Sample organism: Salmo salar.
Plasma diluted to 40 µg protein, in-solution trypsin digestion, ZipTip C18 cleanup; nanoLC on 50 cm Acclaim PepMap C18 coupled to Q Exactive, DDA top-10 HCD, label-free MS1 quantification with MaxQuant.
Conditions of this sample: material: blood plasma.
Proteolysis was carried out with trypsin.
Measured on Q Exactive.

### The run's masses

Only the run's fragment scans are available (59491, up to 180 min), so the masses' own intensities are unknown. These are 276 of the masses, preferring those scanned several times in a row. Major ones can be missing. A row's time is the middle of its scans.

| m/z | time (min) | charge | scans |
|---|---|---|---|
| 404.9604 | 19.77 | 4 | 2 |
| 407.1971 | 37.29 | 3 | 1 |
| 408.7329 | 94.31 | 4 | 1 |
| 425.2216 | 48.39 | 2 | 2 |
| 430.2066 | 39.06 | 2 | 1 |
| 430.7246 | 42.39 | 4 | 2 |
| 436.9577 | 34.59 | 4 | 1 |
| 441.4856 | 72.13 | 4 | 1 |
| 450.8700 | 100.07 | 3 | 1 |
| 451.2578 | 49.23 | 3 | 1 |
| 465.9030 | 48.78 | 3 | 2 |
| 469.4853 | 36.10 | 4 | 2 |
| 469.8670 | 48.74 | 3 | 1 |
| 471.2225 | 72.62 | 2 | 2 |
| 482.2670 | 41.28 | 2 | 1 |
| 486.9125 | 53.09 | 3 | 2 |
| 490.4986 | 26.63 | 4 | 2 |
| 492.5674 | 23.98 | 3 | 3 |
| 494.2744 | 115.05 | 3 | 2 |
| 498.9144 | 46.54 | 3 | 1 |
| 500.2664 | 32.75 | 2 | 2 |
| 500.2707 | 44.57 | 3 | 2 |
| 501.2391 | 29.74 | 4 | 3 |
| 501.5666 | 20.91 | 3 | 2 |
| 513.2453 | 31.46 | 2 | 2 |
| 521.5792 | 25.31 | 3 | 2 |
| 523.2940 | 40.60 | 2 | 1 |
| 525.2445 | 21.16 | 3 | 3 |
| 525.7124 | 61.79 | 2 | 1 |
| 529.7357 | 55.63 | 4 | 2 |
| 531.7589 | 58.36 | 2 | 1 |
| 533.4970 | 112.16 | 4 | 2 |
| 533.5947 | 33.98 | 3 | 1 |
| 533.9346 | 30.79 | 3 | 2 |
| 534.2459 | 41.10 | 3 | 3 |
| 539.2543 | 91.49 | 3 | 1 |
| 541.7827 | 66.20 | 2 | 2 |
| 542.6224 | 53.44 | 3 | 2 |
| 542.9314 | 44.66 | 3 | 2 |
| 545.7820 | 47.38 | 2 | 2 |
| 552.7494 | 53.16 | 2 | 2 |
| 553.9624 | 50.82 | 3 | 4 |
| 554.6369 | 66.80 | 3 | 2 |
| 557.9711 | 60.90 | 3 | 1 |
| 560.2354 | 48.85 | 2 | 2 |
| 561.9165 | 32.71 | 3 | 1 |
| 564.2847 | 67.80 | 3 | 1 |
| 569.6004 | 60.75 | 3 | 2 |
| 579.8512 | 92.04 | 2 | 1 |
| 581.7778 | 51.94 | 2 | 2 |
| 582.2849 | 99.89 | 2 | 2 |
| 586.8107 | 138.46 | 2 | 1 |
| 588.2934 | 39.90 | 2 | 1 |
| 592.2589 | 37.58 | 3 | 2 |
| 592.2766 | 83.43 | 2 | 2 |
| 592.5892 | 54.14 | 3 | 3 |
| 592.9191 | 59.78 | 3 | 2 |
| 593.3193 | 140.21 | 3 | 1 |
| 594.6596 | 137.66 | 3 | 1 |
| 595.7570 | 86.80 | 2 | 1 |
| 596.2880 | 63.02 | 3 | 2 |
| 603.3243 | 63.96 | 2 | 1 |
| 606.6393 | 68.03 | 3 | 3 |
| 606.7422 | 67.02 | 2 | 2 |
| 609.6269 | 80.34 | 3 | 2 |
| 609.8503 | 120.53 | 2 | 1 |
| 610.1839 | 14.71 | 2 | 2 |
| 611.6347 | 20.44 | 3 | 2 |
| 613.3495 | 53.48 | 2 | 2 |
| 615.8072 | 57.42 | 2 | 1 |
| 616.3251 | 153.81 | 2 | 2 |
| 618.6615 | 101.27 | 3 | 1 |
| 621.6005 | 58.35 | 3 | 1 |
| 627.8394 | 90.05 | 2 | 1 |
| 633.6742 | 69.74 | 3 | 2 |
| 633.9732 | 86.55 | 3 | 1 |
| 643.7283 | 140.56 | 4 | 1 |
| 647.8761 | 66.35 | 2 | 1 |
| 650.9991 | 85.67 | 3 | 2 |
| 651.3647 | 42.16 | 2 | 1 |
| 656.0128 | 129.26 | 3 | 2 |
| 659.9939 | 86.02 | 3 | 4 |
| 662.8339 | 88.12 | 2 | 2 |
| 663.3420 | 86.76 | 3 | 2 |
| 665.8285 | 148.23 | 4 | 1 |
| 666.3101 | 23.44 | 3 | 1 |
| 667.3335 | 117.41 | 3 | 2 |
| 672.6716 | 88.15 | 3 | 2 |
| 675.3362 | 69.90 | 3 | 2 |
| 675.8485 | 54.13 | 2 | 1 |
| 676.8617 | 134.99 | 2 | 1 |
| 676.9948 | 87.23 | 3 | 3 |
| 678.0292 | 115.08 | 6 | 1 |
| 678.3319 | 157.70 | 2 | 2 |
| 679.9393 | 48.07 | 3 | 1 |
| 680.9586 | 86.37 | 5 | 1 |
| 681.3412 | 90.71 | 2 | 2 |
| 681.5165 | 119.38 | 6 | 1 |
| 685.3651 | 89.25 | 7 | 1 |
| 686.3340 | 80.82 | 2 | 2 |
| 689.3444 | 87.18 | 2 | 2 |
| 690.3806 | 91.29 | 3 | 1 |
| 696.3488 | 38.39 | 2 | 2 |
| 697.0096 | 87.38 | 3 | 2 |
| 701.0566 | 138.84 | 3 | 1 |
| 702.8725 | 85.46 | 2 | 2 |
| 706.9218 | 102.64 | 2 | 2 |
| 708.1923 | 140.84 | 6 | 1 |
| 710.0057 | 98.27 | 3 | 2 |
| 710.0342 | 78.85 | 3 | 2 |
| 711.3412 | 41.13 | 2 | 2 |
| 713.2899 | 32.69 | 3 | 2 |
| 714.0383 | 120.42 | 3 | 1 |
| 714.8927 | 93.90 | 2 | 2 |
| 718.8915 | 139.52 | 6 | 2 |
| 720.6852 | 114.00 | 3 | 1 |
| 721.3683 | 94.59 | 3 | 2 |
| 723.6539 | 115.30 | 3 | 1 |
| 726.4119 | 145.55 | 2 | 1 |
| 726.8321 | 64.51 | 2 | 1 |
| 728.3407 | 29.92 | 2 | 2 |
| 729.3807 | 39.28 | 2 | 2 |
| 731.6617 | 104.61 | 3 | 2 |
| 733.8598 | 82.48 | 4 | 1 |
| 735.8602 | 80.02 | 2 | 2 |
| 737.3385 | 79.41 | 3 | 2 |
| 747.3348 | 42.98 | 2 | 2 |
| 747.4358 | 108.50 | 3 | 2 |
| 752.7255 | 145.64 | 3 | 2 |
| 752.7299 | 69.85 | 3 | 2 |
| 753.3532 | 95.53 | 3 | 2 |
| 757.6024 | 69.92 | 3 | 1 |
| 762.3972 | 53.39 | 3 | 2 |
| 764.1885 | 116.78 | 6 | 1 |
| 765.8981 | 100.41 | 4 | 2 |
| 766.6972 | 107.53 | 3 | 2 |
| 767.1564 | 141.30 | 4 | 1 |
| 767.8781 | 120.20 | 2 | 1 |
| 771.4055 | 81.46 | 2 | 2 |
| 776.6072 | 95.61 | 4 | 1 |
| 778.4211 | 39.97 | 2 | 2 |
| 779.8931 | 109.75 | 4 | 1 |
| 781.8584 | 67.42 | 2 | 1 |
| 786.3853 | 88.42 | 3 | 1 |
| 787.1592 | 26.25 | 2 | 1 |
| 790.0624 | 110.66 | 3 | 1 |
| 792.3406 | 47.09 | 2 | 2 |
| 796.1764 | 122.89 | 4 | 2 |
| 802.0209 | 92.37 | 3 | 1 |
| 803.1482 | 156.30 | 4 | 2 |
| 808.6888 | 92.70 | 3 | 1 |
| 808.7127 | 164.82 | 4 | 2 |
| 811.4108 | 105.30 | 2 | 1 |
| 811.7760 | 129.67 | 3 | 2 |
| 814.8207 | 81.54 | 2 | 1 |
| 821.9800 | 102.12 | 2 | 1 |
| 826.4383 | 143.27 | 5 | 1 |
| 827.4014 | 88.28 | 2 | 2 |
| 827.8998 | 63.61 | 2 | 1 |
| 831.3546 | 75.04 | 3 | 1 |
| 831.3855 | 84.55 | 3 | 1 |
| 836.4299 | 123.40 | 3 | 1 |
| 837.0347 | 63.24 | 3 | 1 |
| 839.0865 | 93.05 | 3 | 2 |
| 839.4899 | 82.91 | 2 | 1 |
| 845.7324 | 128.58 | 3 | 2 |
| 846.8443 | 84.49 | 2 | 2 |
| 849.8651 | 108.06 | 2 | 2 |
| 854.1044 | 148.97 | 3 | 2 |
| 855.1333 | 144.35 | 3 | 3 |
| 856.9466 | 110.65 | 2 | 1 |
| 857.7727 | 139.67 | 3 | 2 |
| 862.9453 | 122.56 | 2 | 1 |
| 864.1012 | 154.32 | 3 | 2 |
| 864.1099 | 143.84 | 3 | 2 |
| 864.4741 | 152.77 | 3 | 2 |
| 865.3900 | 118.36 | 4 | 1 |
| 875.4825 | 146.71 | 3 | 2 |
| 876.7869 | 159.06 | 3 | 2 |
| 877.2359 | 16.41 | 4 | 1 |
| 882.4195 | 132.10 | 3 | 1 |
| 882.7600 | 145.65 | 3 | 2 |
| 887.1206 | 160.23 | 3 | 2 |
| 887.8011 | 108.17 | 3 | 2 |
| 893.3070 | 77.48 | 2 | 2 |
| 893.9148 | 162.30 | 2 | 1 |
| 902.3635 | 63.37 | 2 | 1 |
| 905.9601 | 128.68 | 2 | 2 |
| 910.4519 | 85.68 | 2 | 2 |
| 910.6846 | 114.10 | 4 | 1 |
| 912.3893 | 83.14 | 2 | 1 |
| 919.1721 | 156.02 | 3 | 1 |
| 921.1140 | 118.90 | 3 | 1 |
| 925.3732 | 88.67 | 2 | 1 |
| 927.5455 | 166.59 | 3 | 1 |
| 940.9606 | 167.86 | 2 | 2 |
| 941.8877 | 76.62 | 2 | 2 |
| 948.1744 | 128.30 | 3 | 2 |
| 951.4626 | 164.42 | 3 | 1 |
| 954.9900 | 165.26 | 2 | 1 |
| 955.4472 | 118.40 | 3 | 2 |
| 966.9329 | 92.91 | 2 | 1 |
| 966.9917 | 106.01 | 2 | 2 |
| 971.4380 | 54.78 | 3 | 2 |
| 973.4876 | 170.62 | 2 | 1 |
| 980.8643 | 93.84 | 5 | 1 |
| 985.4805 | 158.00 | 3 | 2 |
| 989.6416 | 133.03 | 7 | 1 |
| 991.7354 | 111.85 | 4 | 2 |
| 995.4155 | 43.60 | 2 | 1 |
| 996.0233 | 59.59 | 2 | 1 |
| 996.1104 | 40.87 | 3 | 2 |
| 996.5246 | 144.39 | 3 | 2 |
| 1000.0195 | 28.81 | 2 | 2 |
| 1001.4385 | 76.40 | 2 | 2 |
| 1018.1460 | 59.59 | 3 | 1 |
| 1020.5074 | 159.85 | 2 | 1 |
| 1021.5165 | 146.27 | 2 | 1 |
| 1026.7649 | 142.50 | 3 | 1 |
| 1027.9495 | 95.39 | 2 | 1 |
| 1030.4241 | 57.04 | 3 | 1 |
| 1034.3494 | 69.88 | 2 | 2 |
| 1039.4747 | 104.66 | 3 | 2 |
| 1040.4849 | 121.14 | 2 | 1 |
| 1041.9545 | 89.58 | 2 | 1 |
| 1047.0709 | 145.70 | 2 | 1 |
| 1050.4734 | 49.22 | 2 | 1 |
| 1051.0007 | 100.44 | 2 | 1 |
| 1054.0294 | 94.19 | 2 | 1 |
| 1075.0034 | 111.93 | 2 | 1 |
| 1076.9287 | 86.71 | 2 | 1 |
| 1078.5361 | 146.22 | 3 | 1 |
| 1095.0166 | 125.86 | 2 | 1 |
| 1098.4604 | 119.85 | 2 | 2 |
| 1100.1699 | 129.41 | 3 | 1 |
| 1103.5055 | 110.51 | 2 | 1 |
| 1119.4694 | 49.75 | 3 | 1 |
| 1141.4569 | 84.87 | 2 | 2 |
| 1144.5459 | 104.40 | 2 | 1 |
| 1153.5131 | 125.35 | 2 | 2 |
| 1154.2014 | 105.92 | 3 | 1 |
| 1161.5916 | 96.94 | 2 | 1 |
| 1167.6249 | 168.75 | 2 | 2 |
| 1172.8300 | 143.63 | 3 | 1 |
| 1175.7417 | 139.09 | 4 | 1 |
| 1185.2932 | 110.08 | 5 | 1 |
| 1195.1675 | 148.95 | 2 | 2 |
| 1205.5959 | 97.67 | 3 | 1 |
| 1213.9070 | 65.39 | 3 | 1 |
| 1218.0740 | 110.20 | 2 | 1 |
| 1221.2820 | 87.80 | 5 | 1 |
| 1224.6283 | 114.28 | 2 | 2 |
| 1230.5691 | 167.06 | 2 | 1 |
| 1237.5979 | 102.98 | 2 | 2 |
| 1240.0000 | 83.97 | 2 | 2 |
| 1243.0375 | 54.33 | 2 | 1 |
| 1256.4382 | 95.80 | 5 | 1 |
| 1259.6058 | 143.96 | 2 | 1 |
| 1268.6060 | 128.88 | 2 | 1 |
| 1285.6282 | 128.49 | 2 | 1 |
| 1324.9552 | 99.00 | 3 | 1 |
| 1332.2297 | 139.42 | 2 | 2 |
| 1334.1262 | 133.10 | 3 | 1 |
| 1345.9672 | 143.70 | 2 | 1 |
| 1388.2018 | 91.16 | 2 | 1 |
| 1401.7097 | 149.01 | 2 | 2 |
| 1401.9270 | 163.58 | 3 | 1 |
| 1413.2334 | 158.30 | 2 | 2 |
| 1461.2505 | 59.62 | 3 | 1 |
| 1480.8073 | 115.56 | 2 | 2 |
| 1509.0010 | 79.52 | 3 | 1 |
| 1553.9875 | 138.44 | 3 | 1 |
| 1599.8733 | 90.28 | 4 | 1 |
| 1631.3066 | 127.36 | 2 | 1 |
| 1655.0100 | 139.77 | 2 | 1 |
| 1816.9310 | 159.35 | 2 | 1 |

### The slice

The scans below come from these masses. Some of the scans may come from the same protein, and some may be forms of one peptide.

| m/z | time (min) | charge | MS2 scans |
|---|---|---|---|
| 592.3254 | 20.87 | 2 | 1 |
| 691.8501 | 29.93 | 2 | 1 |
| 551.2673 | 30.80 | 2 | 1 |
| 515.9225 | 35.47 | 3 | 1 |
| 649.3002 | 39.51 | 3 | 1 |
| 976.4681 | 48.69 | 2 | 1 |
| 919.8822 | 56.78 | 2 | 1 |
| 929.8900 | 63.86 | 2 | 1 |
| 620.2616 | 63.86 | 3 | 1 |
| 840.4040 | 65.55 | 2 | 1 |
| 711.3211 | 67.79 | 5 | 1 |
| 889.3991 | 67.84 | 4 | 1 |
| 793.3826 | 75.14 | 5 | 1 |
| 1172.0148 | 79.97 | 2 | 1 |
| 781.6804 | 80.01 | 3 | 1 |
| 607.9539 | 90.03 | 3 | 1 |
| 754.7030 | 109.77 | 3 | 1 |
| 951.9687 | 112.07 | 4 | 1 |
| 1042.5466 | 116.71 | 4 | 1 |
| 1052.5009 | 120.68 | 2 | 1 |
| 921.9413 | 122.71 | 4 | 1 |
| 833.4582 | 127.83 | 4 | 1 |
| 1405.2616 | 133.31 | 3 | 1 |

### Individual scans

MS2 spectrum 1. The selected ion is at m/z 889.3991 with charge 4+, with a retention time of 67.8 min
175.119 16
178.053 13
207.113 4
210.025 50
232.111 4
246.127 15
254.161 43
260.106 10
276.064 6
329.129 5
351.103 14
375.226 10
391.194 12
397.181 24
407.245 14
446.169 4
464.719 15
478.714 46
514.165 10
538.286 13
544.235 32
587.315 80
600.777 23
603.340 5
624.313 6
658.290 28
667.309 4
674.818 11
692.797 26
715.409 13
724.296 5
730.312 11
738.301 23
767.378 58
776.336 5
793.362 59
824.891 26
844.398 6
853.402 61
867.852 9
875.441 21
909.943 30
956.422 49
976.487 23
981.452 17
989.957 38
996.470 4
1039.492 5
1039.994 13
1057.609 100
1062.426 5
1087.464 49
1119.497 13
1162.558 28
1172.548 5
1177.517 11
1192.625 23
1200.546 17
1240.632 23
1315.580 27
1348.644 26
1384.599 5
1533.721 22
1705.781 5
Ions assigned: {"y1 +R": 175.119, "y3 +SE": 391.194, "y5 +PV": 587.315, "y6 +K": 715.409, "y7 +C(cam)": 875.441, "y8 +T": 976.487, "y9 +W": 1162.558, "y11 2+ +GE": 674.818, "y13 2+ +GK": 767.378, "y14 2+ +N(deam)": 824.891, "y15 +G": 1705.781, "y15 2+": 853.402, "y16 2+ +L": 909.943, "y17 2+ +C(cam)": 989.957, "y18 2+ +V": 1039.492, "b2 +RP": 254.161, "b7": 793.362, "b7 2+": 397.181, "b8 +Y": 956.422, "b8 2+": 478.714, "b9 +M": 1087.464, "b9 2+": 544.235, "b10 +L": 1200.546, "b10 2+": 600.777, "b11 +D": 1315.580, "b11 2+": 658.290, "b12 2+ +C(cam)": 738.301, "b14 2+ +VC(cam)": 867.852, "y15-H2O 2+": 844.398, "y17-NH3 2+": 981.452, "b7-NH3": 776.336, "a10": 1172.548, "int. C(cam)V-CO": 232.111, "int. C(cam)V": 260.106, "int. DC(cam)": 276.064, "int. C(cam)LGN(deam)": 446.169, "y18 2+ isotope": 1039.994}
Plausible peptides:
  RPHETGDYMLDC(cam)VC(cam)LGN(deam)GKGEWTC(cam)KPVSER with an M+2 precursor: good, 90%
Source protein: Fibronectin (LOC106593628, A0ABM3D583)

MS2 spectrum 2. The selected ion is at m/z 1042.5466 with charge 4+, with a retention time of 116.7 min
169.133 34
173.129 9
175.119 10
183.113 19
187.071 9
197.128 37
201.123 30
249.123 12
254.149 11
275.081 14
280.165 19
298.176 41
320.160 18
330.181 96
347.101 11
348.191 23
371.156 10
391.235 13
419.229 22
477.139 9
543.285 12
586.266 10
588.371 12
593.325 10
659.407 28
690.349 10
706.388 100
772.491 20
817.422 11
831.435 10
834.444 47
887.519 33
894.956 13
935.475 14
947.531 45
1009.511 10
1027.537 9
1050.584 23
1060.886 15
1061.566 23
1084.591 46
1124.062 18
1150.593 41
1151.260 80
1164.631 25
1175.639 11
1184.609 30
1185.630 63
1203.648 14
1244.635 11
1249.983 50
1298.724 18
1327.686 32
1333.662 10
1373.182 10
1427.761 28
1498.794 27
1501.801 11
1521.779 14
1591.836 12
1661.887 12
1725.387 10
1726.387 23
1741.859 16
Ions assigned: {"y1 +R": 175.119, "y6": 706.388, "y7 +Q": 834.444, "y8 +L": 947.531, "y9 +H": 1084.591, "y10 +T": 1185.630, "y10 2+": 593.325, "y11 +I": 1298.724, "y12 +E": 1427.761, "y13 +A": 1498.794, "y14 2+ +Y": 831.435, "y20 2+": 1124.062, "y22 2+ +QL": 1244.635, "y28 3+": 1060.886, "y31 2+ +PGD": 1725.387, "y31 3+": 1150.593, "b2 +VT": 201.123, "b3 +F": 348.191, "b4 +A": 419.229, "y7-NH3": 817.422, "b2-H2O": 183.113, "b3-H2O": 330.181, "a2": 173.129, "a4": 391.235, "int. PV-CO": 169.133, "int. PV": 197.128, "int. TF": 249.123, "int. PVT-H2O": 280.165, "int. PVT": 298.176, "int. TFA": 320.160, "int. TPGD": 371.156, "int. PMTANA": 586.266}
Plausible peptides:
  VTFAPVTPGDTPQRPLQLPMTANAYAEITHLQPGTLYR with an M+2 precursor: good, 90%
Source protein: a variant or close relative of Fibronectin (LOC106593628, A0ABM3D583)

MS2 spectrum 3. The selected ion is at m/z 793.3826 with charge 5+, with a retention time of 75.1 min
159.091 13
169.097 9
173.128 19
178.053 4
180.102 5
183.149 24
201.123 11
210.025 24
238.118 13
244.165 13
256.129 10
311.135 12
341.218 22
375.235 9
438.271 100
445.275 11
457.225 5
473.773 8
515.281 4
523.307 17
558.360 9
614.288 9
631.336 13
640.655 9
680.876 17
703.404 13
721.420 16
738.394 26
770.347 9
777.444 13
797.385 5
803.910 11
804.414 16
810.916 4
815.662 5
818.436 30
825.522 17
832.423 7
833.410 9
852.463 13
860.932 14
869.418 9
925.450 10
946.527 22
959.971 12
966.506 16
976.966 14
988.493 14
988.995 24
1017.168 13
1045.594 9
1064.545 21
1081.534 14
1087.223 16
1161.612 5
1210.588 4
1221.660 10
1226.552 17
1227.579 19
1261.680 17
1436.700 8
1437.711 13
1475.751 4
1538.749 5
Ions assigned: {"y3 +TVR": 375.235, "y6 +NTI": 703.404, "y7 +D": 818.436, "y8 +K": 946.527, "y8 2+": 473.773, "y9 +V": 1045.594, "y9 2+": 523.307, "y11 +TD": 1261.680, "y11 2+": 631.336, "y12 2+ +V": 680.876, "y13 +D": 1475.751, "y13 2+": 738.394, "y14 2+ +M": 803.910, "y15 2+ +N": 860.932, "y17 2+ +PT": 959.971, "y18 2+ +G": 988.493, "y22 2+": 1210.588, "int. SPA-H2O": 238.118, "int. SPA": 256.129, "y14 2+ isotope": 804.414, "y18 2+ isotope": 988.995}
Plausible peptides:
  GDSPASSTPIYVSH(ox)KTDVEGPTNMDVTDVKDNTITVR: tentative, 45%
  GDSP(ox)ASSTPIYVSHKTDVEGPTNMDVTDVKDNTITVR: speculative, 20%
  GDSPASSTP(ox)IYVSHKTDVEGPTNMDVTDVKDNTITVR: speculative, 20%
  something unlisted: speculative, 15%
The peaks do not settle the modification site.
Source protein: a variant or close relative of Fibronectin (LOC106593628, A0ABM3D583)

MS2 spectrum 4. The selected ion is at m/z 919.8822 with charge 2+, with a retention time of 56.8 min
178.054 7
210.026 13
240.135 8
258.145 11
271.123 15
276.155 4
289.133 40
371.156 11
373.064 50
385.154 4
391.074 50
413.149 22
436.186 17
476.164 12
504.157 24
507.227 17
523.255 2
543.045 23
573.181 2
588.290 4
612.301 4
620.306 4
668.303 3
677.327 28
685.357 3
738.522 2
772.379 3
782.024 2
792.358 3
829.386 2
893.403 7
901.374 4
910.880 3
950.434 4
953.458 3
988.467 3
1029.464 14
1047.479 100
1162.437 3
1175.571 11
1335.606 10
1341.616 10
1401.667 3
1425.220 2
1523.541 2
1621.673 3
Ions assigned: {"y2 +EK": 276.155, "y3 +C(cam)": 436.186, "y4 +A": 507.227, "y5 +L": 620.306, "y6 +G": 677.327, "y7 +D": 792.358, "y8 +T": 893.403, "y9 +G": 950.434, "y10 +P": 1047.479, "y11 +K": 1175.571, "y11 2+": 588.290, "y12 +C(cam)": 1335.606, "y12 2+": 668.303, "b3 +C(pyrocam)SC(cam)": 391.074, "b4 +I": 504.157, "b10": 1162.437, "y2-H2O": 258.145, "y10-H2O": 1029.464, "b3-H2O": 373.064, "a4": 476.164, "precursor-H2O 2+": 910.880, "int. C(cam)K": 289.133, "int. PGTD": 371.156}
Plausible peptides:
  C(pyrocam)SC(cam)IC(cam)KPGTDGLAC(cam)EK: fair, 75%
  something unlisted: speculative, 25%
Source protein: Complement component C7 (CO7, B5X0R1), if the peptide is right

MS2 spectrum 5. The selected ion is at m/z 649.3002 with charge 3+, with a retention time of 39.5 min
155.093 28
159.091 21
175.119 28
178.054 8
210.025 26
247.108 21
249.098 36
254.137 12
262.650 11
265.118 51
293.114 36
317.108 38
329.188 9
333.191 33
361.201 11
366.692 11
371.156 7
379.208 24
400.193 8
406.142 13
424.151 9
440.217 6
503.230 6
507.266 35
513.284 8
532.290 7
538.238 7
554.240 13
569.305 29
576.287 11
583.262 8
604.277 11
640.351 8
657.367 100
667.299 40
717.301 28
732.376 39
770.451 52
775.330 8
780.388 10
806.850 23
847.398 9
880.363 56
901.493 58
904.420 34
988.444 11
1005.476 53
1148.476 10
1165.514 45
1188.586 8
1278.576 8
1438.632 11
Ions assigned: {"y2 +WK": 333.191, "y6": 732.376, "y6 2+": 366.692, "y7 +N(deam)": 847.398, "y8 +G": 904.420, "y9 +T": 1005.476, "y10 +C(cam)": 1165.514, "y10 2+": 583.262, "y11 +L": 1278.576, "y12 +C(cam)": 1438.632, "b3 +HQL": 379.208, "b4 +Q": 507.266, "b4 2+": 254.137, "b5 +C(cam)": 667.299, "b6 +L": 780.388, "b14 2+": 806.850, "y9-NH3": 988.444, "y10-NH3": 1148.476, "y13-NH3 2+": 775.330, "b2-NH3": 249.098, "b3-H2O": 361.201, "int. GRGE": 400.193, "W immonium": 159.091}
Plausible peptides:
  HQLQC(cam)LC(cam)TGN(deam)GRGEWK with an M+1 precursor: tentative, 55%
  something unlisted: tentative, 45%
Source protein: Fibronectin (LOC106593628, A0ABM3D583), if the peptide is right

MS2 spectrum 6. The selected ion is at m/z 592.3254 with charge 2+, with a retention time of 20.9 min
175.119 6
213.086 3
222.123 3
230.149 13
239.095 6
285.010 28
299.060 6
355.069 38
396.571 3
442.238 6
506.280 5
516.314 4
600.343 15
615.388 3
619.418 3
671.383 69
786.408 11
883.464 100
Ions assigned: {"y1 +R": 175.119, "y5": 600.343, "y6 +A": 671.383, "y7 +D": 786.408, "y8 +P": 883.464, "y8 2+": 442.238, "y9 2+ +K": 506.280, "int. PD": 213.086, "int. TK": 230.149}
Plausible peptides:
  ATKPDAPTNLR: firm, 99%
Source protein: Fibronectin (LOC106593628, A0ABM3D583)

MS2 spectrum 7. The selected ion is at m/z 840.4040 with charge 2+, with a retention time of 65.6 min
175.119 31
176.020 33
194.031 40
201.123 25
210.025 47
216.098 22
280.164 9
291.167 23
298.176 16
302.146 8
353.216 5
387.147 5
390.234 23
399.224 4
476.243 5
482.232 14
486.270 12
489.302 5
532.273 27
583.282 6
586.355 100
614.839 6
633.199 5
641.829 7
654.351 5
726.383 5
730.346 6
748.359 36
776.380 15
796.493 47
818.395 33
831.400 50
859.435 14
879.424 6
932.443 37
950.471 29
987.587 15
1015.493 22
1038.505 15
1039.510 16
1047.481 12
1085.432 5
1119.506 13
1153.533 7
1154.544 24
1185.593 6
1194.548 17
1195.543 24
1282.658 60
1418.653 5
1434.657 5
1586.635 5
Ions assigned: {"y1 +R": 175.119, "y4 +YGS": 482.232, "y5 +T": 583.282, "y8 +FTT": 932.443, "y9 +D": 1047.481, "y10 +F": 1194.548, "b4": 486.270, "b6 +FD": 748.359, "b12": 1418.653, "y3-NH3": 302.146, "y12-NH3": 1434.657, "b6-H2O": 730.346, "a2": 201.123, "precursor-H2O 2+": 831.400, "y10 isotope": 1195.543}
Plausible peptides:
  EVTRFDFTTTYGSR: firm, 99%
Source protein: Fibronectin (LOC106593628, A0ABM3D583)

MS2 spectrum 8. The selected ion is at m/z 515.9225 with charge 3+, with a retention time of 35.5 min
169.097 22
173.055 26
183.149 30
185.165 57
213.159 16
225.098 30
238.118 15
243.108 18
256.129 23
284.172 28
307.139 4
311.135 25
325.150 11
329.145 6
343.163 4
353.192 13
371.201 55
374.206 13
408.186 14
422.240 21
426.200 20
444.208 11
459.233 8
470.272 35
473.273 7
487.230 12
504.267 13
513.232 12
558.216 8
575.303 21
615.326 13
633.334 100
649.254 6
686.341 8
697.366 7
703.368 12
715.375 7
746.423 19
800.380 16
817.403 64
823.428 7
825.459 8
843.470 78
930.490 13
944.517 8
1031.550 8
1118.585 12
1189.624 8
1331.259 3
Ions assigned: {"y2 +HK": 284.172, "y3 +S": 371.201, "y4 +V": 470.272, "y5 +Y": 633.334, "y6 +I": 746.423, "y7 +P": 843.470, "y7 2+": 422.240, "y8 +T": 944.517, "y9 +S": 1031.550, "y10 +S": 1118.585, "y11 +A": 1189.624, "b2 +GD": 173.055, "y3-H2O": 353.192, "y5-H2O": 615.326, "y7-H2O": 825.459, "int. PA": 169.097, "int. SH": 225.098, "int. SPA-H2O": 238.118, "int. SPA": 256.129, "int. SPAS": 343.163, "int. PIY": 374.206, "int. PASST": 444.208, "int. PIYV": 473.273, "int. YVSH": 487.230, "int. PIYVSH": 697.366}
Plausible peptides:
  GDSPASSTPIYVSHK: firm, 99%
Source protein: a variant or close relative of Fibronectin (LOC106593628, A0ABM3D583)

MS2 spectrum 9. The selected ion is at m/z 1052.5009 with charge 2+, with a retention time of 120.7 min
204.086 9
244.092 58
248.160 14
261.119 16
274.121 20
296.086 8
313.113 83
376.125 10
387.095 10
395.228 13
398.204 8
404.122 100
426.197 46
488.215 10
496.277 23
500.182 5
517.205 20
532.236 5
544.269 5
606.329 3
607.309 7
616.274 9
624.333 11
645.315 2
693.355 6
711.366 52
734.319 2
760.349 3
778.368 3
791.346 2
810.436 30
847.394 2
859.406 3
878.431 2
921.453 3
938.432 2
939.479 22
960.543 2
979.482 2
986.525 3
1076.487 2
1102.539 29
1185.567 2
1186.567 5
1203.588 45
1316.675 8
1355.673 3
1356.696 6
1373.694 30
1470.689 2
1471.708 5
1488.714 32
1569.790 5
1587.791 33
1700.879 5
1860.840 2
Ions assigned: {"y2 +TK": 248.160, "y3 +F": 395.228, "y4 +T": 496.277, "y5 +Q": 624.333, "y6 +S": 711.366, "y7 +V": 810.436, "y8 +E": 939.479, "y9 +Y": 1102.539, "y10 +T": 1203.588, "y11 +L": 1316.675, "y12 +G": 1373.694, "y13 +D": 1488.714, "y14 +V": 1587.791, "y15 +I": 1700.879, "b2 +DQ": 244.092, "b3 +C(cam)": 404.122, "b4 +I": 517.205, "b5 +V": 616.274, "y5-H2O": 606.329, "y5-NH3": 607.309, "y6-H2O": 693.355, "y10-H2O": 1185.567, "y10-NH3": 1186.567, "y12-H2O": 1355.673, "y13-NH3": 1471.708, "y14-H2O": 1569.790, "b3-NH3": 387.095, "b4-NH3": 500.182, "a3": 376.125, "int. C(cam)I": 274.121, "int. C(cam)IVD": 488.215}
Plausible peptides:
  DQC(cam)IVDGLTYEVSQTFTK: firm, 99%
Source protein: Fibronectin (LOC106593628, A0ABM3D583)

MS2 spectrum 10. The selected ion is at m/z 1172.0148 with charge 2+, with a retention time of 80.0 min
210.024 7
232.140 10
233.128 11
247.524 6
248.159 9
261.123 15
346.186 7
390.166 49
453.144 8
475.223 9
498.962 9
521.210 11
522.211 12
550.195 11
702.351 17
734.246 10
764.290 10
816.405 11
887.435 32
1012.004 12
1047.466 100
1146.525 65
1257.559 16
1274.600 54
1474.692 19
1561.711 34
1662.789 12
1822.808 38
Ions assigned: {"y2 +GR": 232.140, "y3 +N": 346.186, "y4 +E": 475.223, "y6 +NL": 702.351, "y7 +N": 816.405, "y8 +A": 887.435, "y9 +C(cam)": 1047.466, "y10 +V": 1146.525, "y11 +Q": 1274.600, "y13 +SL": 1474.692, "y14 +S": 1561.711, "y15 +T": 1662.789, "y16 +C(cam)": 1822.808, "b4": 521.210, "y11-NH3": 1257.559, "int. PY-CO": 233.128, "int. PY": 261.123, "int. PYE": 390.166, "int. YEC(cam)": 453.144, "int. PYEC(cam)": 550.195}
Plausible peptides:
  MPYEC(cam)TSSLQVC(cam)ANNLENGR: firm, 99%
Source protein: Complement component C7 (CO7, B5X0R1)

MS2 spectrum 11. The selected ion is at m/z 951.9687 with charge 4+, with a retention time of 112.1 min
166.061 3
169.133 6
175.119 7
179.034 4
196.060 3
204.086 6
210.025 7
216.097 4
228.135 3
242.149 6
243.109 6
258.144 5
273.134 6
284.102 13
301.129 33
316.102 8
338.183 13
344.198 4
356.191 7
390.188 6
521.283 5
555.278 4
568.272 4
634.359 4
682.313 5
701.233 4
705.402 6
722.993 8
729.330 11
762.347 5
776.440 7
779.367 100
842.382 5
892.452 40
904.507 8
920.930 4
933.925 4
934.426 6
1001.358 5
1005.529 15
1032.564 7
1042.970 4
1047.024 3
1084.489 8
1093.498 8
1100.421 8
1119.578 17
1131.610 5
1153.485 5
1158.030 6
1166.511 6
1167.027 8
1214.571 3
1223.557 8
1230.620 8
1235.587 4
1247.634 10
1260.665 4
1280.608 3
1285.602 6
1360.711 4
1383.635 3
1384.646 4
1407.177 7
Ions assigned: {"y1 +R": 175.119, "y2 +Y": 338.183, "y4 +TE": 568.272, "y5 +N": 682.313, "y6 +P": 779.367, "y6 2+": 390.188, "y7 +L": 892.452, "y8 +L": 1005.529, "y9 +N": 1119.578, "y10 +Q": 1247.634, "y11 +L": 1360.711, "b2 +YH": 301.129, "b9": 1001.358, "b10 +V": 1100.421, "b15 2+": 842.382, "y6-NH3": 762.347, "y10-NH3": 1230.620, "a2": 273.134, "int. TN": 216.097, "int. LN": 228.135, "int. LQ": 242.149, "int. QN": 243.109, "int. KE": 258.144, "int. LQN": 356.191}
Plausible peptides:
  YHPGSNDDDVKELNVGGATNTFLLQNLLPNTEYR: good, 90%
Source protein: a variant or close relative of Fibronectin (LOC106593628, A0ABM3D583)

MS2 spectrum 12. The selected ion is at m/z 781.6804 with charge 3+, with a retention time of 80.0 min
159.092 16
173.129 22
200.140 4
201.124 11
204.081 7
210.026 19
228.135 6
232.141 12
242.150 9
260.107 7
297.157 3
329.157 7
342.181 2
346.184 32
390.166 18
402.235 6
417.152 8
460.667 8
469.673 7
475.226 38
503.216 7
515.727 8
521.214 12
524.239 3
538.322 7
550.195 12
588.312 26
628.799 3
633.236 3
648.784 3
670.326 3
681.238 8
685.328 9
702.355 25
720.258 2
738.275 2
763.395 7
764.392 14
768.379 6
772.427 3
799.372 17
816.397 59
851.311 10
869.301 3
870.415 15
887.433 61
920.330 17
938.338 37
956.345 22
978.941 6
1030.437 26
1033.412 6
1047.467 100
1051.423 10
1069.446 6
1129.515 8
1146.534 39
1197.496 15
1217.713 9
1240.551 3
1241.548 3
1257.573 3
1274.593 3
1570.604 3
Same neutral mass as scan 10, in a different charge state and at about the same time. The peaks in common include scan 10's y3, y4, y6, y7, y8, y9, y10 and y11.
Ions assigned: {"y2 +GR": 232.141, "y3 +N": 346.184, "y4 +E": 475.226, "y5 +L": 588.312, "y6 +N": 702.355, "y7 +N": 816.397, "y8 +A": 887.433, "y9 +C(cam)": 1047.467, "y9 2+": 524.239, "y10 +V": 1146.534, "y11 +Q": 1274.593, "b5": 681.238, "b8 +TSS": 956.345, "b10 +LQ": 1197.496, "y3-NH3": 329.157, "y6-NH3": 685.328, "y7-NH3": 799.372, "y8-NH3": 870.415, "y9-NH3": 1030.437, "y9-NH3 2+": 515.727, "y10-NH3": 1129.515, "y11-NH3": 1257.573, "y11-H2O 2+": 628.799, "b7-H2O": 851.311, "b8-H2O": 938.338, "b9-H2O": 1051.423, "int. SL-CO": 173.129, "int. QV-CO": 200.140, "int. SL": 201.124, "int. QV": 228.135, "int. LQ": 242.150, "int. VC(cam)": 260.107, "int. PYE": 390.166, "int. PYEC(cam)": 550.195, "int. PYEC(cam)TS": 738.275}
Plausible peptides:
  MPYEC(cam)TSSLQVC(cam)ANNLENGR: firm, 99%
Source protein: Complement component C7 (CO7, B5X0R1)

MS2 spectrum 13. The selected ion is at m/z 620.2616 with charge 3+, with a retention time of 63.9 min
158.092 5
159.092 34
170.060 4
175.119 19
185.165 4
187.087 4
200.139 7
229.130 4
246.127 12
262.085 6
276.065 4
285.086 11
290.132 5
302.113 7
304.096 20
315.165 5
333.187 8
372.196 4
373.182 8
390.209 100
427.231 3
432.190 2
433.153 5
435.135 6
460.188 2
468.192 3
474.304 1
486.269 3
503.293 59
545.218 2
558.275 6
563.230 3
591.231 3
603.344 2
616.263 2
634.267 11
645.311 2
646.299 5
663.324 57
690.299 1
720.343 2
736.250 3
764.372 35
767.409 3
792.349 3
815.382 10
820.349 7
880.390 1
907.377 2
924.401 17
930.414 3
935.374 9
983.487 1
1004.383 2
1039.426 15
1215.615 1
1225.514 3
Ions assigned: {"y1 +R": 175.119, "y3 +SA": 333.187, "y4 +G": 390.209, "y5 +I": 503.293, "y6 +C(cam)": 663.324, "y7 +T": 764.372, "y8 +C(cam)": 924.401, "y9 +D": 1039.426, "y10 +W": 1225.514, "b2 +AK": 200.139, "b3 +D": 315.165, "b6 +GMM": 634.267, "b7 +W": 820.349, "b8 +D": 935.374, "b8 2+": 468.192, "y1-NH3": 158.092, "y2-NH3": 229.130, "y4-H2O": 372.196, "y4-NH3": 373.182, "y5-NH3": 486.269, "y6-H2O": 645.311, "y6-NH3": 646.299, "y8-NH3": 907.377, "b6-H2O": 616.263, "a7": 792.349, "int. C(cam)T": 262.085, "int. DC(cam)": 276.065, "int. WD": 302.113, "int. DGM": 304.096, "int. KDGM": 432.190, "int. MWD": 433.153, "int. DGMM": 435.135, "W immonium": 159.092}
Plausible peptides:
  AKDGMMWDC(cam)TC(cam)IGSAR: firm, 99%
Source protein: Fibronectin (LOC106593628, A0ABM3D583)

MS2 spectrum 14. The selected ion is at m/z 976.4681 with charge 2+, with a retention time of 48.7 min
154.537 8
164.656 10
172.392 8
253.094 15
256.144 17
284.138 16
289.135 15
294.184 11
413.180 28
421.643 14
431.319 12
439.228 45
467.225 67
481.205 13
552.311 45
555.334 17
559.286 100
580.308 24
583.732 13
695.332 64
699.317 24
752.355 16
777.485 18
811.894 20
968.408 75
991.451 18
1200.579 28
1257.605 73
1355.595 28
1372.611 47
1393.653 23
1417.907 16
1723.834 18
Ions assigned: {"y4": 559.286, "y10": 1200.579, "y11 +G": 1257.605, "y12 +D": 1372.611, "y14 2+ +HL": 811.894, "b4": 467.225, "b5 +L": 580.308, "b6 +D": 695.332, "b7 +G": 752.355, "b13": 1393.653, "y12-NH3": 1355.595, "a4": 439.228, "a5": 552.311, "int. DH": 253.094, "int. PW-CO": 256.144, "int. PW": 284.138, "int. C(cam)K": 289.135, "int. PWE": 413.180, "int. DHLD": 481.205}
Plausible peptides:
  TLDHLDGPAGQC(cam)KPWEK: good, 90%
Source protein: Complement component C7 (CO7, B5X0R1)

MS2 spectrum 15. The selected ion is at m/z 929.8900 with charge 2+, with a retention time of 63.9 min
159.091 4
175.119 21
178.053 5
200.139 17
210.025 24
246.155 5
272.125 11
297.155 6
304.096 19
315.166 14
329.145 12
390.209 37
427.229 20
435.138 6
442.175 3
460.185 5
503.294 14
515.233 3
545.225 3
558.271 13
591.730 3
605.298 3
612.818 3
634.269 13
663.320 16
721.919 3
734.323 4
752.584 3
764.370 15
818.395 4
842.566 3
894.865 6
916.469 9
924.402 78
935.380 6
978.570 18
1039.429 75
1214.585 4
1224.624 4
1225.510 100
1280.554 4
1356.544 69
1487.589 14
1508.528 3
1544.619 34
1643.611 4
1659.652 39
Same neutral mass as scan 13, in a different charge state and at about the same time. The peaks in common include scan 13's y1, y4, y5, y6, y7, y8, y9 and y10.
Ions assigned: {"y1 +R": 175.119, "y2 +A": 246.155, "y4 +GS": 390.209, "y5 +I": 503.294, "y6 +C(cam)": 663.320, "y7 +T": 764.370, "y8 +C(cam)": 924.402, "y9 +D": 1039.429, "y10 +W": 1225.510, "y11 +M": 1356.544, "y12 +M": 1487.589, "y13 +G": 1544.619, "y14 +D": 1659.652, "b2 +AK": 200.139, "b3 +D": 315.166, "b6 +GMM": 634.269, "b8 +WD": 935.380, "b3-H2O": 297.155, "int. DGM": 304.096, "int. DGMM": 435.138, "W immonium": 159.091}
Plausible peptides:
  AKDGMMWDC(cam)TC(cam)IGSAR: firm, 99%
Source protein: Fibronectin (LOC106593628, A0ABM3D583)

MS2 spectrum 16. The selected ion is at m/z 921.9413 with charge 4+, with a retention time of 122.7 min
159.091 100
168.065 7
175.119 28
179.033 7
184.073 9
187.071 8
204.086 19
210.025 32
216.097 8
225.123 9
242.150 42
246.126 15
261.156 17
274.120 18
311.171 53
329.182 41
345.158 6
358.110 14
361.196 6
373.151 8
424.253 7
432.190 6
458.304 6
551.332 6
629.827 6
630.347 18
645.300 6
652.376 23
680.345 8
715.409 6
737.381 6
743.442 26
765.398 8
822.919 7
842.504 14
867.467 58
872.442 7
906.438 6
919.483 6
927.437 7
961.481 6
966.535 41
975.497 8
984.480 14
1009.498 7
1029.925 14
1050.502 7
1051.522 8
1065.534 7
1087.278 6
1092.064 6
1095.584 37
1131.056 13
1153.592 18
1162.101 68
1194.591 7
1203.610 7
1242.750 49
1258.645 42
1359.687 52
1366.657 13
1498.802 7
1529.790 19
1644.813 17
Ions assigned: {"y1 +R": 175.119, "y4 +FTK": 551.332, "y5 +T": 652.376, "y7 +SQ": 867.467, "y8 +V": 966.535, "y9 +E": 1095.584, "y10 +Y": 1258.645, "y10 2+": 629.827, "y11 +T": 1359.687, "y11 2+": 680.345, "y13 +GL": 1529.790, "y13 2+": 765.398, "y14 +D": 1644.813, "y14 2+": 822.919, "y15 2+ +V": 872.442, "y20 2+": 1194.591, "b2 +GE": 187.071, "b3 +W": 373.151, "a3": 345.158, "int. SQ": 216.097, "int. QL": 242.150, "int. WS": 274.120, "int. SQL-H2O": 311.171, "int. SQL": 329.182, "int. SC(cam)IA": 432.190, "W immonium": 159.091}
Plausible peptides:
  GEWSC(cam)IAYSQLKDQC(cam)IVDGLTYEVSQTFTKR with an M+2 precursor: tentative, 55%
  GEWSC(cam)IAYSQLKDQ(deam)C(cam)IVDGLTYEVSQTFTKR with an M+1 precursor: speculative, 15%
  GEWSC(cam)IAYSQ(deam)LKDQC(cam)IVDGLTYEVSQTFTKR with an M+1 precursor: speculative, 15%
Either deamidation, or the instrument picked a heavier isotope.
Source protein: Fibronectin (LOC106593628, A0ABM3D583)

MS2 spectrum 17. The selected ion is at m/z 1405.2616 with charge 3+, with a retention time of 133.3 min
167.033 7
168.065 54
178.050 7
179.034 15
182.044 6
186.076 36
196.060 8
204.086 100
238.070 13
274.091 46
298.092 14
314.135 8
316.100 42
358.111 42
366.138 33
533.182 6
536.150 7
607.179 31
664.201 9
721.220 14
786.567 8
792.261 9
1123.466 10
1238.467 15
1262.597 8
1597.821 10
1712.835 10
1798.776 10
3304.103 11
Ions assigned: {"y10": 1123.466, "y11 +D": 1238.467, "b4": 536.150, "b5 +A": 607.179, "b6 +G": 664.201, "b7 +G": 721.220, "b8 +A": 792.261}
Plausible peptides:
  C(cam)YDN(-nh3)AGGASYVVGQTWEKPYQGWMMIDC(cam)TC(cam)LGEGNGR: speculative, 35%
  something unlisted: fair, 65%
Source protein: a variant or close relative of Fibronectin (LOC106593628, A0ABM3D583), if the peptide is right

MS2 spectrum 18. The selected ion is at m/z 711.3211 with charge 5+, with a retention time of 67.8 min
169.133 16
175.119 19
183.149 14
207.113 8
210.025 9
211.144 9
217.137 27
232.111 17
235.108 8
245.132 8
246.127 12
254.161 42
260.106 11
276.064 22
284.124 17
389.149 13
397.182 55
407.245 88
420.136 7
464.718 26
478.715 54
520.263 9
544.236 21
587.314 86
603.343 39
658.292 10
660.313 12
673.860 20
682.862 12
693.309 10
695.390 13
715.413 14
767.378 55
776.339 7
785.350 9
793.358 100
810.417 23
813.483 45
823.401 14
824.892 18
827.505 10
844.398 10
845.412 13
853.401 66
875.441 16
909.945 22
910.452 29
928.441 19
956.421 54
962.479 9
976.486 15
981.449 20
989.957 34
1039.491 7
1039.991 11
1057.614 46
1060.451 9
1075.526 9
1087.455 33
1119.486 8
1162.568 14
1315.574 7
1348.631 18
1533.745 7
Ions assigned: {"y1 +R": 175.119, "y5": 587.314, "y6 +K": 715.413, "y7 +C(cam)": 875.441, "y8 +T": 976.486, "y9 +W": 1162.568, "y11 +GE": 1348.631, "y13 +GK": 1533.745, "y13 2+": 767.378, "y14 2+ +N(deam)": 824.892, "y15 2+ +G": 853.401, "y16 2+ +L": 909.945, "y17 2+ +C(cam)": 989.957, "y17 3+": 660.313, "y18 2+ +V": 1039.491, "b2 +RP": 254.161, "b4 +HE": 520.263, "b7 +TGD": 793.358, "b7 2+": 397.182, "b8 +Y": 956.421, "b8 2+": 478.715, "b9 +M": 1087.455, "b9 2+": 544.236, "b11 +LD": 1315.574, "b11 2+": 658.292, "y15-H2O 2+": 844.398, "y17-NH3 2+": 981.449, "b7-NH3": 776.339, "int. ML-CO": 217.137, "int. C(cam)V-CO": 232.111, "int. ML": 245.132, "int. C(cam)V": 260.106, "int. DC(cam)": 276.064, "int. LDC(cam)": 389.149, "int. C(cam)VC(cam)": 420.136, "y16 2+ isotope": 910.452, "y18 2+ isotope": 1039.991}
Plausible peptides:
  RPHETGDYMLDC(cam)VC(cam)LGN(deam)GKGEWTC(cam)KPVSER: firm, 99%
Source protein: Fibronectin (LOC106593628, A0ABM3D583)

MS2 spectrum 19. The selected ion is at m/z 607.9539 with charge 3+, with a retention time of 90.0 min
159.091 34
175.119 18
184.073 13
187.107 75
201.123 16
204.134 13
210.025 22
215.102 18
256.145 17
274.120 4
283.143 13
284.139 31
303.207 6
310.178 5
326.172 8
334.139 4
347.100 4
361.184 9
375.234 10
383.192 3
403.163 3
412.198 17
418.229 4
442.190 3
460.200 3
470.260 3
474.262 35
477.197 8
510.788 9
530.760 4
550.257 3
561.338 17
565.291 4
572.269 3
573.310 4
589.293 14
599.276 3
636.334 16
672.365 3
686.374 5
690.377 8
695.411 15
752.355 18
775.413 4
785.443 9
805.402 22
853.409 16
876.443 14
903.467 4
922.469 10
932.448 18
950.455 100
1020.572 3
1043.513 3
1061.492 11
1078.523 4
Ions assigned: {"y1 +R": 175.119, "y3 +GE": 361.184, "y4 +I": 474.262, "y5 +D": 589.293, "y6 +Y": 752.355, "y7 +T": 853.409, "y8 +P": 950.455, "y9 +Q": 1078.523, "b2 +DV": 215.102, "b5 +TGS": 460.200, "y5-NH3": 572.269, "y8-H2O": 932.448, "y9-NH3": 1061.492, "y9-H2O 2+": 530.760, "b5-H2O": 442.190, "a2": 187.107, "int. VT": 201.123, "int. PW-CO": 256.145, "int. PW": 284.139, "int. PWQ": 412.198, "int. PTYD": 477.197, "W immonium": 159.091}
Plausible peptides:
  DVTGSPWQPTYDIGER with an M+1 precursor: firm, 99%
Source protein: Complement component C7 (CO7, B5X0R1)

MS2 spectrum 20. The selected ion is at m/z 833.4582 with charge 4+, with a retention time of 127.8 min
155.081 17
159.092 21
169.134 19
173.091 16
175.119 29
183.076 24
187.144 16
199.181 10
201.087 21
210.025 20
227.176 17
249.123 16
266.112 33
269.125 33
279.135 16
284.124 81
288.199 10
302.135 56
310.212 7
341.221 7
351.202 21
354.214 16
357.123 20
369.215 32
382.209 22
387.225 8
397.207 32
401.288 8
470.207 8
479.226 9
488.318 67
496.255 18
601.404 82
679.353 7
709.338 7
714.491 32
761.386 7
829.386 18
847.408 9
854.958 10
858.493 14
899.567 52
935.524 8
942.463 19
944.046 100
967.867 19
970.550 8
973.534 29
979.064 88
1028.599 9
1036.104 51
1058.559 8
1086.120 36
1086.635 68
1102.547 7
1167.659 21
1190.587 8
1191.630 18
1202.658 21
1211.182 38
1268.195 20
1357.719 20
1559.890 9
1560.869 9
Ions assigned: {"y1 +R": 175.119, "y2 +L": 288.199, "y3 +I": 401.288, "y4 +S": 488.318, "y5 +I": 601.404, "y6 +L": 714.491, "y8 +GQ": 899.567, "y9 +E": 1028.599, "y14": 1559.890, "y15 2+ +R": 858.493, "y18 2+ +AGL": 979.064, "y20 2+ +TI": 1086.120, "y21 2+ +Y": 1167.659, "y22 2+ +S": 1211.182, "y23 2+ +N": 1268.195, "b2 +EA": 201.087, "b3 +T": 302.135, "y18-NH3 2+": 970.550, "y22-NH3 2+": 1202.658, "b2-H2O": 183.076, "b3-H2O": 284.124, "b4-H2O": 397.207, "a2": 173.091, "int. PG": 155.081, "int. LI-CO": 199.181, "int. LI": 227.176, "int. PGN": 269.125, "int. TIPG": 369.215, "int. IPGN": 382.209, "int. PGNLN": 496.255}
Plausible peptides:
  EATIPGNLNSYTIAGLRPGITYEGQLISILR: firm, 99%
Source protein: Fibronectin (LOC106593628, A0ABM3D583)

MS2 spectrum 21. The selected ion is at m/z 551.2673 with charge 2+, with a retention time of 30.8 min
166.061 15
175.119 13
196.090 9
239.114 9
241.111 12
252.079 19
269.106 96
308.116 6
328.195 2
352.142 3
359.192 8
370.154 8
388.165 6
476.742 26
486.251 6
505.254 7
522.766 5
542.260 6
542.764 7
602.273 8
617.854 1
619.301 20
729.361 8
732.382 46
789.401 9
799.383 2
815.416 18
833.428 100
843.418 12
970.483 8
Ions assigned: {"y1 +R": 175.119, "y4 +C(cam)LG": 505.254, "y5 +N": 619.301, "y6 +L": 732.382, "y7 +T": 833.428, "y8 +H": 970.483, "b2 +MH": 269.106, "b3 +T": 370.154, "y3-NH3": 328.195, "y5-NH3": 602.273, "y7-H2O": 815.416, "y8-H2O 2+": 476.742, "b3-H2O": 352.142, "a2": 241.111, "precursor-H2O 2+": 542.260, "int. HT": 239.114, "int. LNC(cam)": 388.165, "precursor-H2O 2+ isotope": 542.764}
Plausible peptides:
  MHTLNC(cam)LGR: firm, 99%
Source protein: Complement component C7 (CO7, B5X0R1)

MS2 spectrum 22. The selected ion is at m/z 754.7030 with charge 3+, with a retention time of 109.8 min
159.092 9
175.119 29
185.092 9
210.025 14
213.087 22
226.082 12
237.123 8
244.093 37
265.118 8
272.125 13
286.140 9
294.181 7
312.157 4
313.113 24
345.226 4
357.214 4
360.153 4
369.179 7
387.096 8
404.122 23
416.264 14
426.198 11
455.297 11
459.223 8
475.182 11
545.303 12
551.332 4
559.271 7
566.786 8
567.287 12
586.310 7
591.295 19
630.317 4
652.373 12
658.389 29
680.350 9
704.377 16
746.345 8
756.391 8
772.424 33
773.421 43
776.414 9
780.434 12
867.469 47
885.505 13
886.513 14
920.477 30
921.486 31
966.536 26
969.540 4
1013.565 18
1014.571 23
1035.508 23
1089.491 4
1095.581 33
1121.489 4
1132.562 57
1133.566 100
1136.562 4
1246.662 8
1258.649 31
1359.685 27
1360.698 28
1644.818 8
Ions assigned: {"y1 +R": 175.119, "y4 +FTK": 551.332, "y5 +T": 652.373, "y6 +Q": 780.434, "y7 +S": 867.469, "y8 +V": 966.536, "y9 +E": 1095.581, "y10 +Y": 1258.649, "y11 +T": 1359.685, "y11 2+": 680.350, "y14 +DGL": 1644.818, "b2 +DQ": 244.093, "b3 +C(cam)": 404.122, "y13-H2O 2+": 756.391, "y16-NH3 2+": 920.477, "b2-H2O": 226.082, "b3-NH3": 387.096, "int. VDG": 272.125, "int. DGL": 286.140, "y11 isotope": 1360.698}
Plausible peptides:
  DQC(cam)IVDGLTYEVSQTFTKR with an M+2 precursor: firm, 99%
Source protein: Fibronectin (LOC106593628, A0ABM3D583)

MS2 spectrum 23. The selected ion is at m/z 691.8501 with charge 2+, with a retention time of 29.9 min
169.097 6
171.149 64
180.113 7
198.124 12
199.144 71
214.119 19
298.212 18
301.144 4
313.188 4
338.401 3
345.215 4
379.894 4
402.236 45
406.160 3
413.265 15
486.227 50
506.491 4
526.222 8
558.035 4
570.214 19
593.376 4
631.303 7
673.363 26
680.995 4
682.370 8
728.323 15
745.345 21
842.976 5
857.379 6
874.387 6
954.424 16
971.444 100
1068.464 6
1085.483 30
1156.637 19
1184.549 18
Ions assigned: {"y3 +PTK": 345.215, "y4 +G": 402.236, "y6 +NN(deam)": 631.303, "y7 +N": 745.345, "y8 +E": 874.387, "y9 +P": 971.444, "y9 2+": 486.227, "y10 +N": 1085.483, "y11 +V": 1184.549, "b2 +VV": 199.144, "b3 +V": 298.212, "y7-NH3": 728.323, "y9-NH3": 954.424, "y10-NH3": 1068.464, "a2": 171.149, "int. VN": 214.119, "int. VVN": 313.188, "int. PENNN(deam)": 570.214}
Plausible peptides:
  VVVNPENNN(deam)GPTK: good, 95%
Source protein: a variant or close relative of Fibronectin (LOC106593628, A0ABM3D583)

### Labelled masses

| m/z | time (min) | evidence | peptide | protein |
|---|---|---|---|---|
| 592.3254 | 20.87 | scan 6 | ATKPDAPTNLR | Fibronectin (A0ABM3D583) |
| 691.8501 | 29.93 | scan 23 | VVVNPENNN(deam)GPTK | a variant or close relative of Fibronectin (A0ABM3D583) |
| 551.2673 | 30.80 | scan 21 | MHTLNC(cam)LGR | CO7 |
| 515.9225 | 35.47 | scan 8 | GDSPASSTPIYVSHK | a variant or close relative of Fibronectin (A0ABM3D583) |
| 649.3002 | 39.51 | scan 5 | HQLQC(cam)LC(cam)TGN(deam)GRGEWK with an M+1 precursor (uncertain) | Fibronectin (A0ABM3D583), if the peptide is right |
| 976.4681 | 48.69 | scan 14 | TLDHLDGPAGQC(cam)KPWEK | CO7 |
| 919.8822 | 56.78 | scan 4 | C(pyrocam)SC(cam)IC(cam)KPGTDGLAC(cam)EK (uncertain) | CO7, if the peptide is right |
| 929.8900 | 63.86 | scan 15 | AKDGMMWDC(cam)TC(cam)IGSAR | Fibronectin (A0ABM3D583) |
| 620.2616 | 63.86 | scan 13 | AKDGMMWDC(cam)TC(cam)IGSAR | Fibronectin (A0ABM3D583) |
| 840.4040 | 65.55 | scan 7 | EVTRFDFTTTYGSR | Fibronectin (A0ABM3D583) |
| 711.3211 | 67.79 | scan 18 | RPHETGDYMLDC(cam)VC(cam)LGN(deam)GKGEWTC(cam)KPVSER | Fibronectin (A0ABM3D583) |
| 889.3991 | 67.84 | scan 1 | RPHETGDYMLDC(cam)VC(cam)LGN(deam)GKGEWTC(cam)KPVSER with an M+2 precursor | Fibronectin (A0ABM3D583) |
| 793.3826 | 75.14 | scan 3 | GDSPASSTPIYVSH(ox)KTDVEGPTNMDVTDVKDNTITVR (site uncertain) | a variant or close relative of Fibronectin (A0ABM3D583) |
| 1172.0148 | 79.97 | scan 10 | MPYEC(cam)TSSLQVC(cam)ANNLENGR | CO7 |
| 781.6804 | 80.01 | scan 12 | MPYEC(cam)TSSLQVC(cam)ANNLENGR | CO7 |
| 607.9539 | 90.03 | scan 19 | DVTGSPWQPTYDIGER with an M+1 precursor | CO7 |
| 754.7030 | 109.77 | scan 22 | DQC(cam)IVDGLTYEVSQTFTKR with an M+2 precursor | Fibronectin (A0ABM3D583) |
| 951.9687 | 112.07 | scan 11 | YHPGSNDDDVKELNVGGATNTFLLQNLLPNTEYR | a variant or close relative of Fibronectin (A0ABM3D583) |
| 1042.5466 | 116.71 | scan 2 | VTFAPVTPGDTPQRPLQLPMTANAYAEITHLQPGTLYR with an M+2 precursor | a variant or close relative of Fibronectin (A0ABM3D583) |
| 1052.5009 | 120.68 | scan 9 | DQC(cam)IVDGLTYEVSQTFTK | Fibronectin (A0ABM3D583) |
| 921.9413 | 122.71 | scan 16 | GEWSC(cam)IAYSQLKDQC(cam)IVDGLTYEVSQTFTKR with an M+2 precursor (uncertain) | Fibronectin (A0ABM3D583) |
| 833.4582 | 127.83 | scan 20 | EATIPGNLNSYTIAGLRPGITYEGQLISILR | Fibronectin (A0ABM3D583) |
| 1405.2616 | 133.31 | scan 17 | C(cam)YDN(-nh3)AGGASYVVGQTWEKPYQGWMMIDC(cam)TC(cam)LGEGNGR (only a guess) | a variant or close relative of Fibronectin (A0ABM3D583), if the peptide is right |

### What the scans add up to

- Scans 1, 2, 3, 6, 7, 8, 9, 11, 13, 15, 16, 18, 20, 22 and 23: 13 peptides of Fibronectin (LOC106593628, A0ABM3D583) or of its close relatives. Scans 5 and 17 may belong here too.
- Scans 10, 12, 14, 19 and 21: 4 peptides of Complement component C7 (CO7, B5X0R1). These scans cover residues 637-652, 692-708, 718-737 and 746-754 of its 845 residues. Scan 4 may belong here too.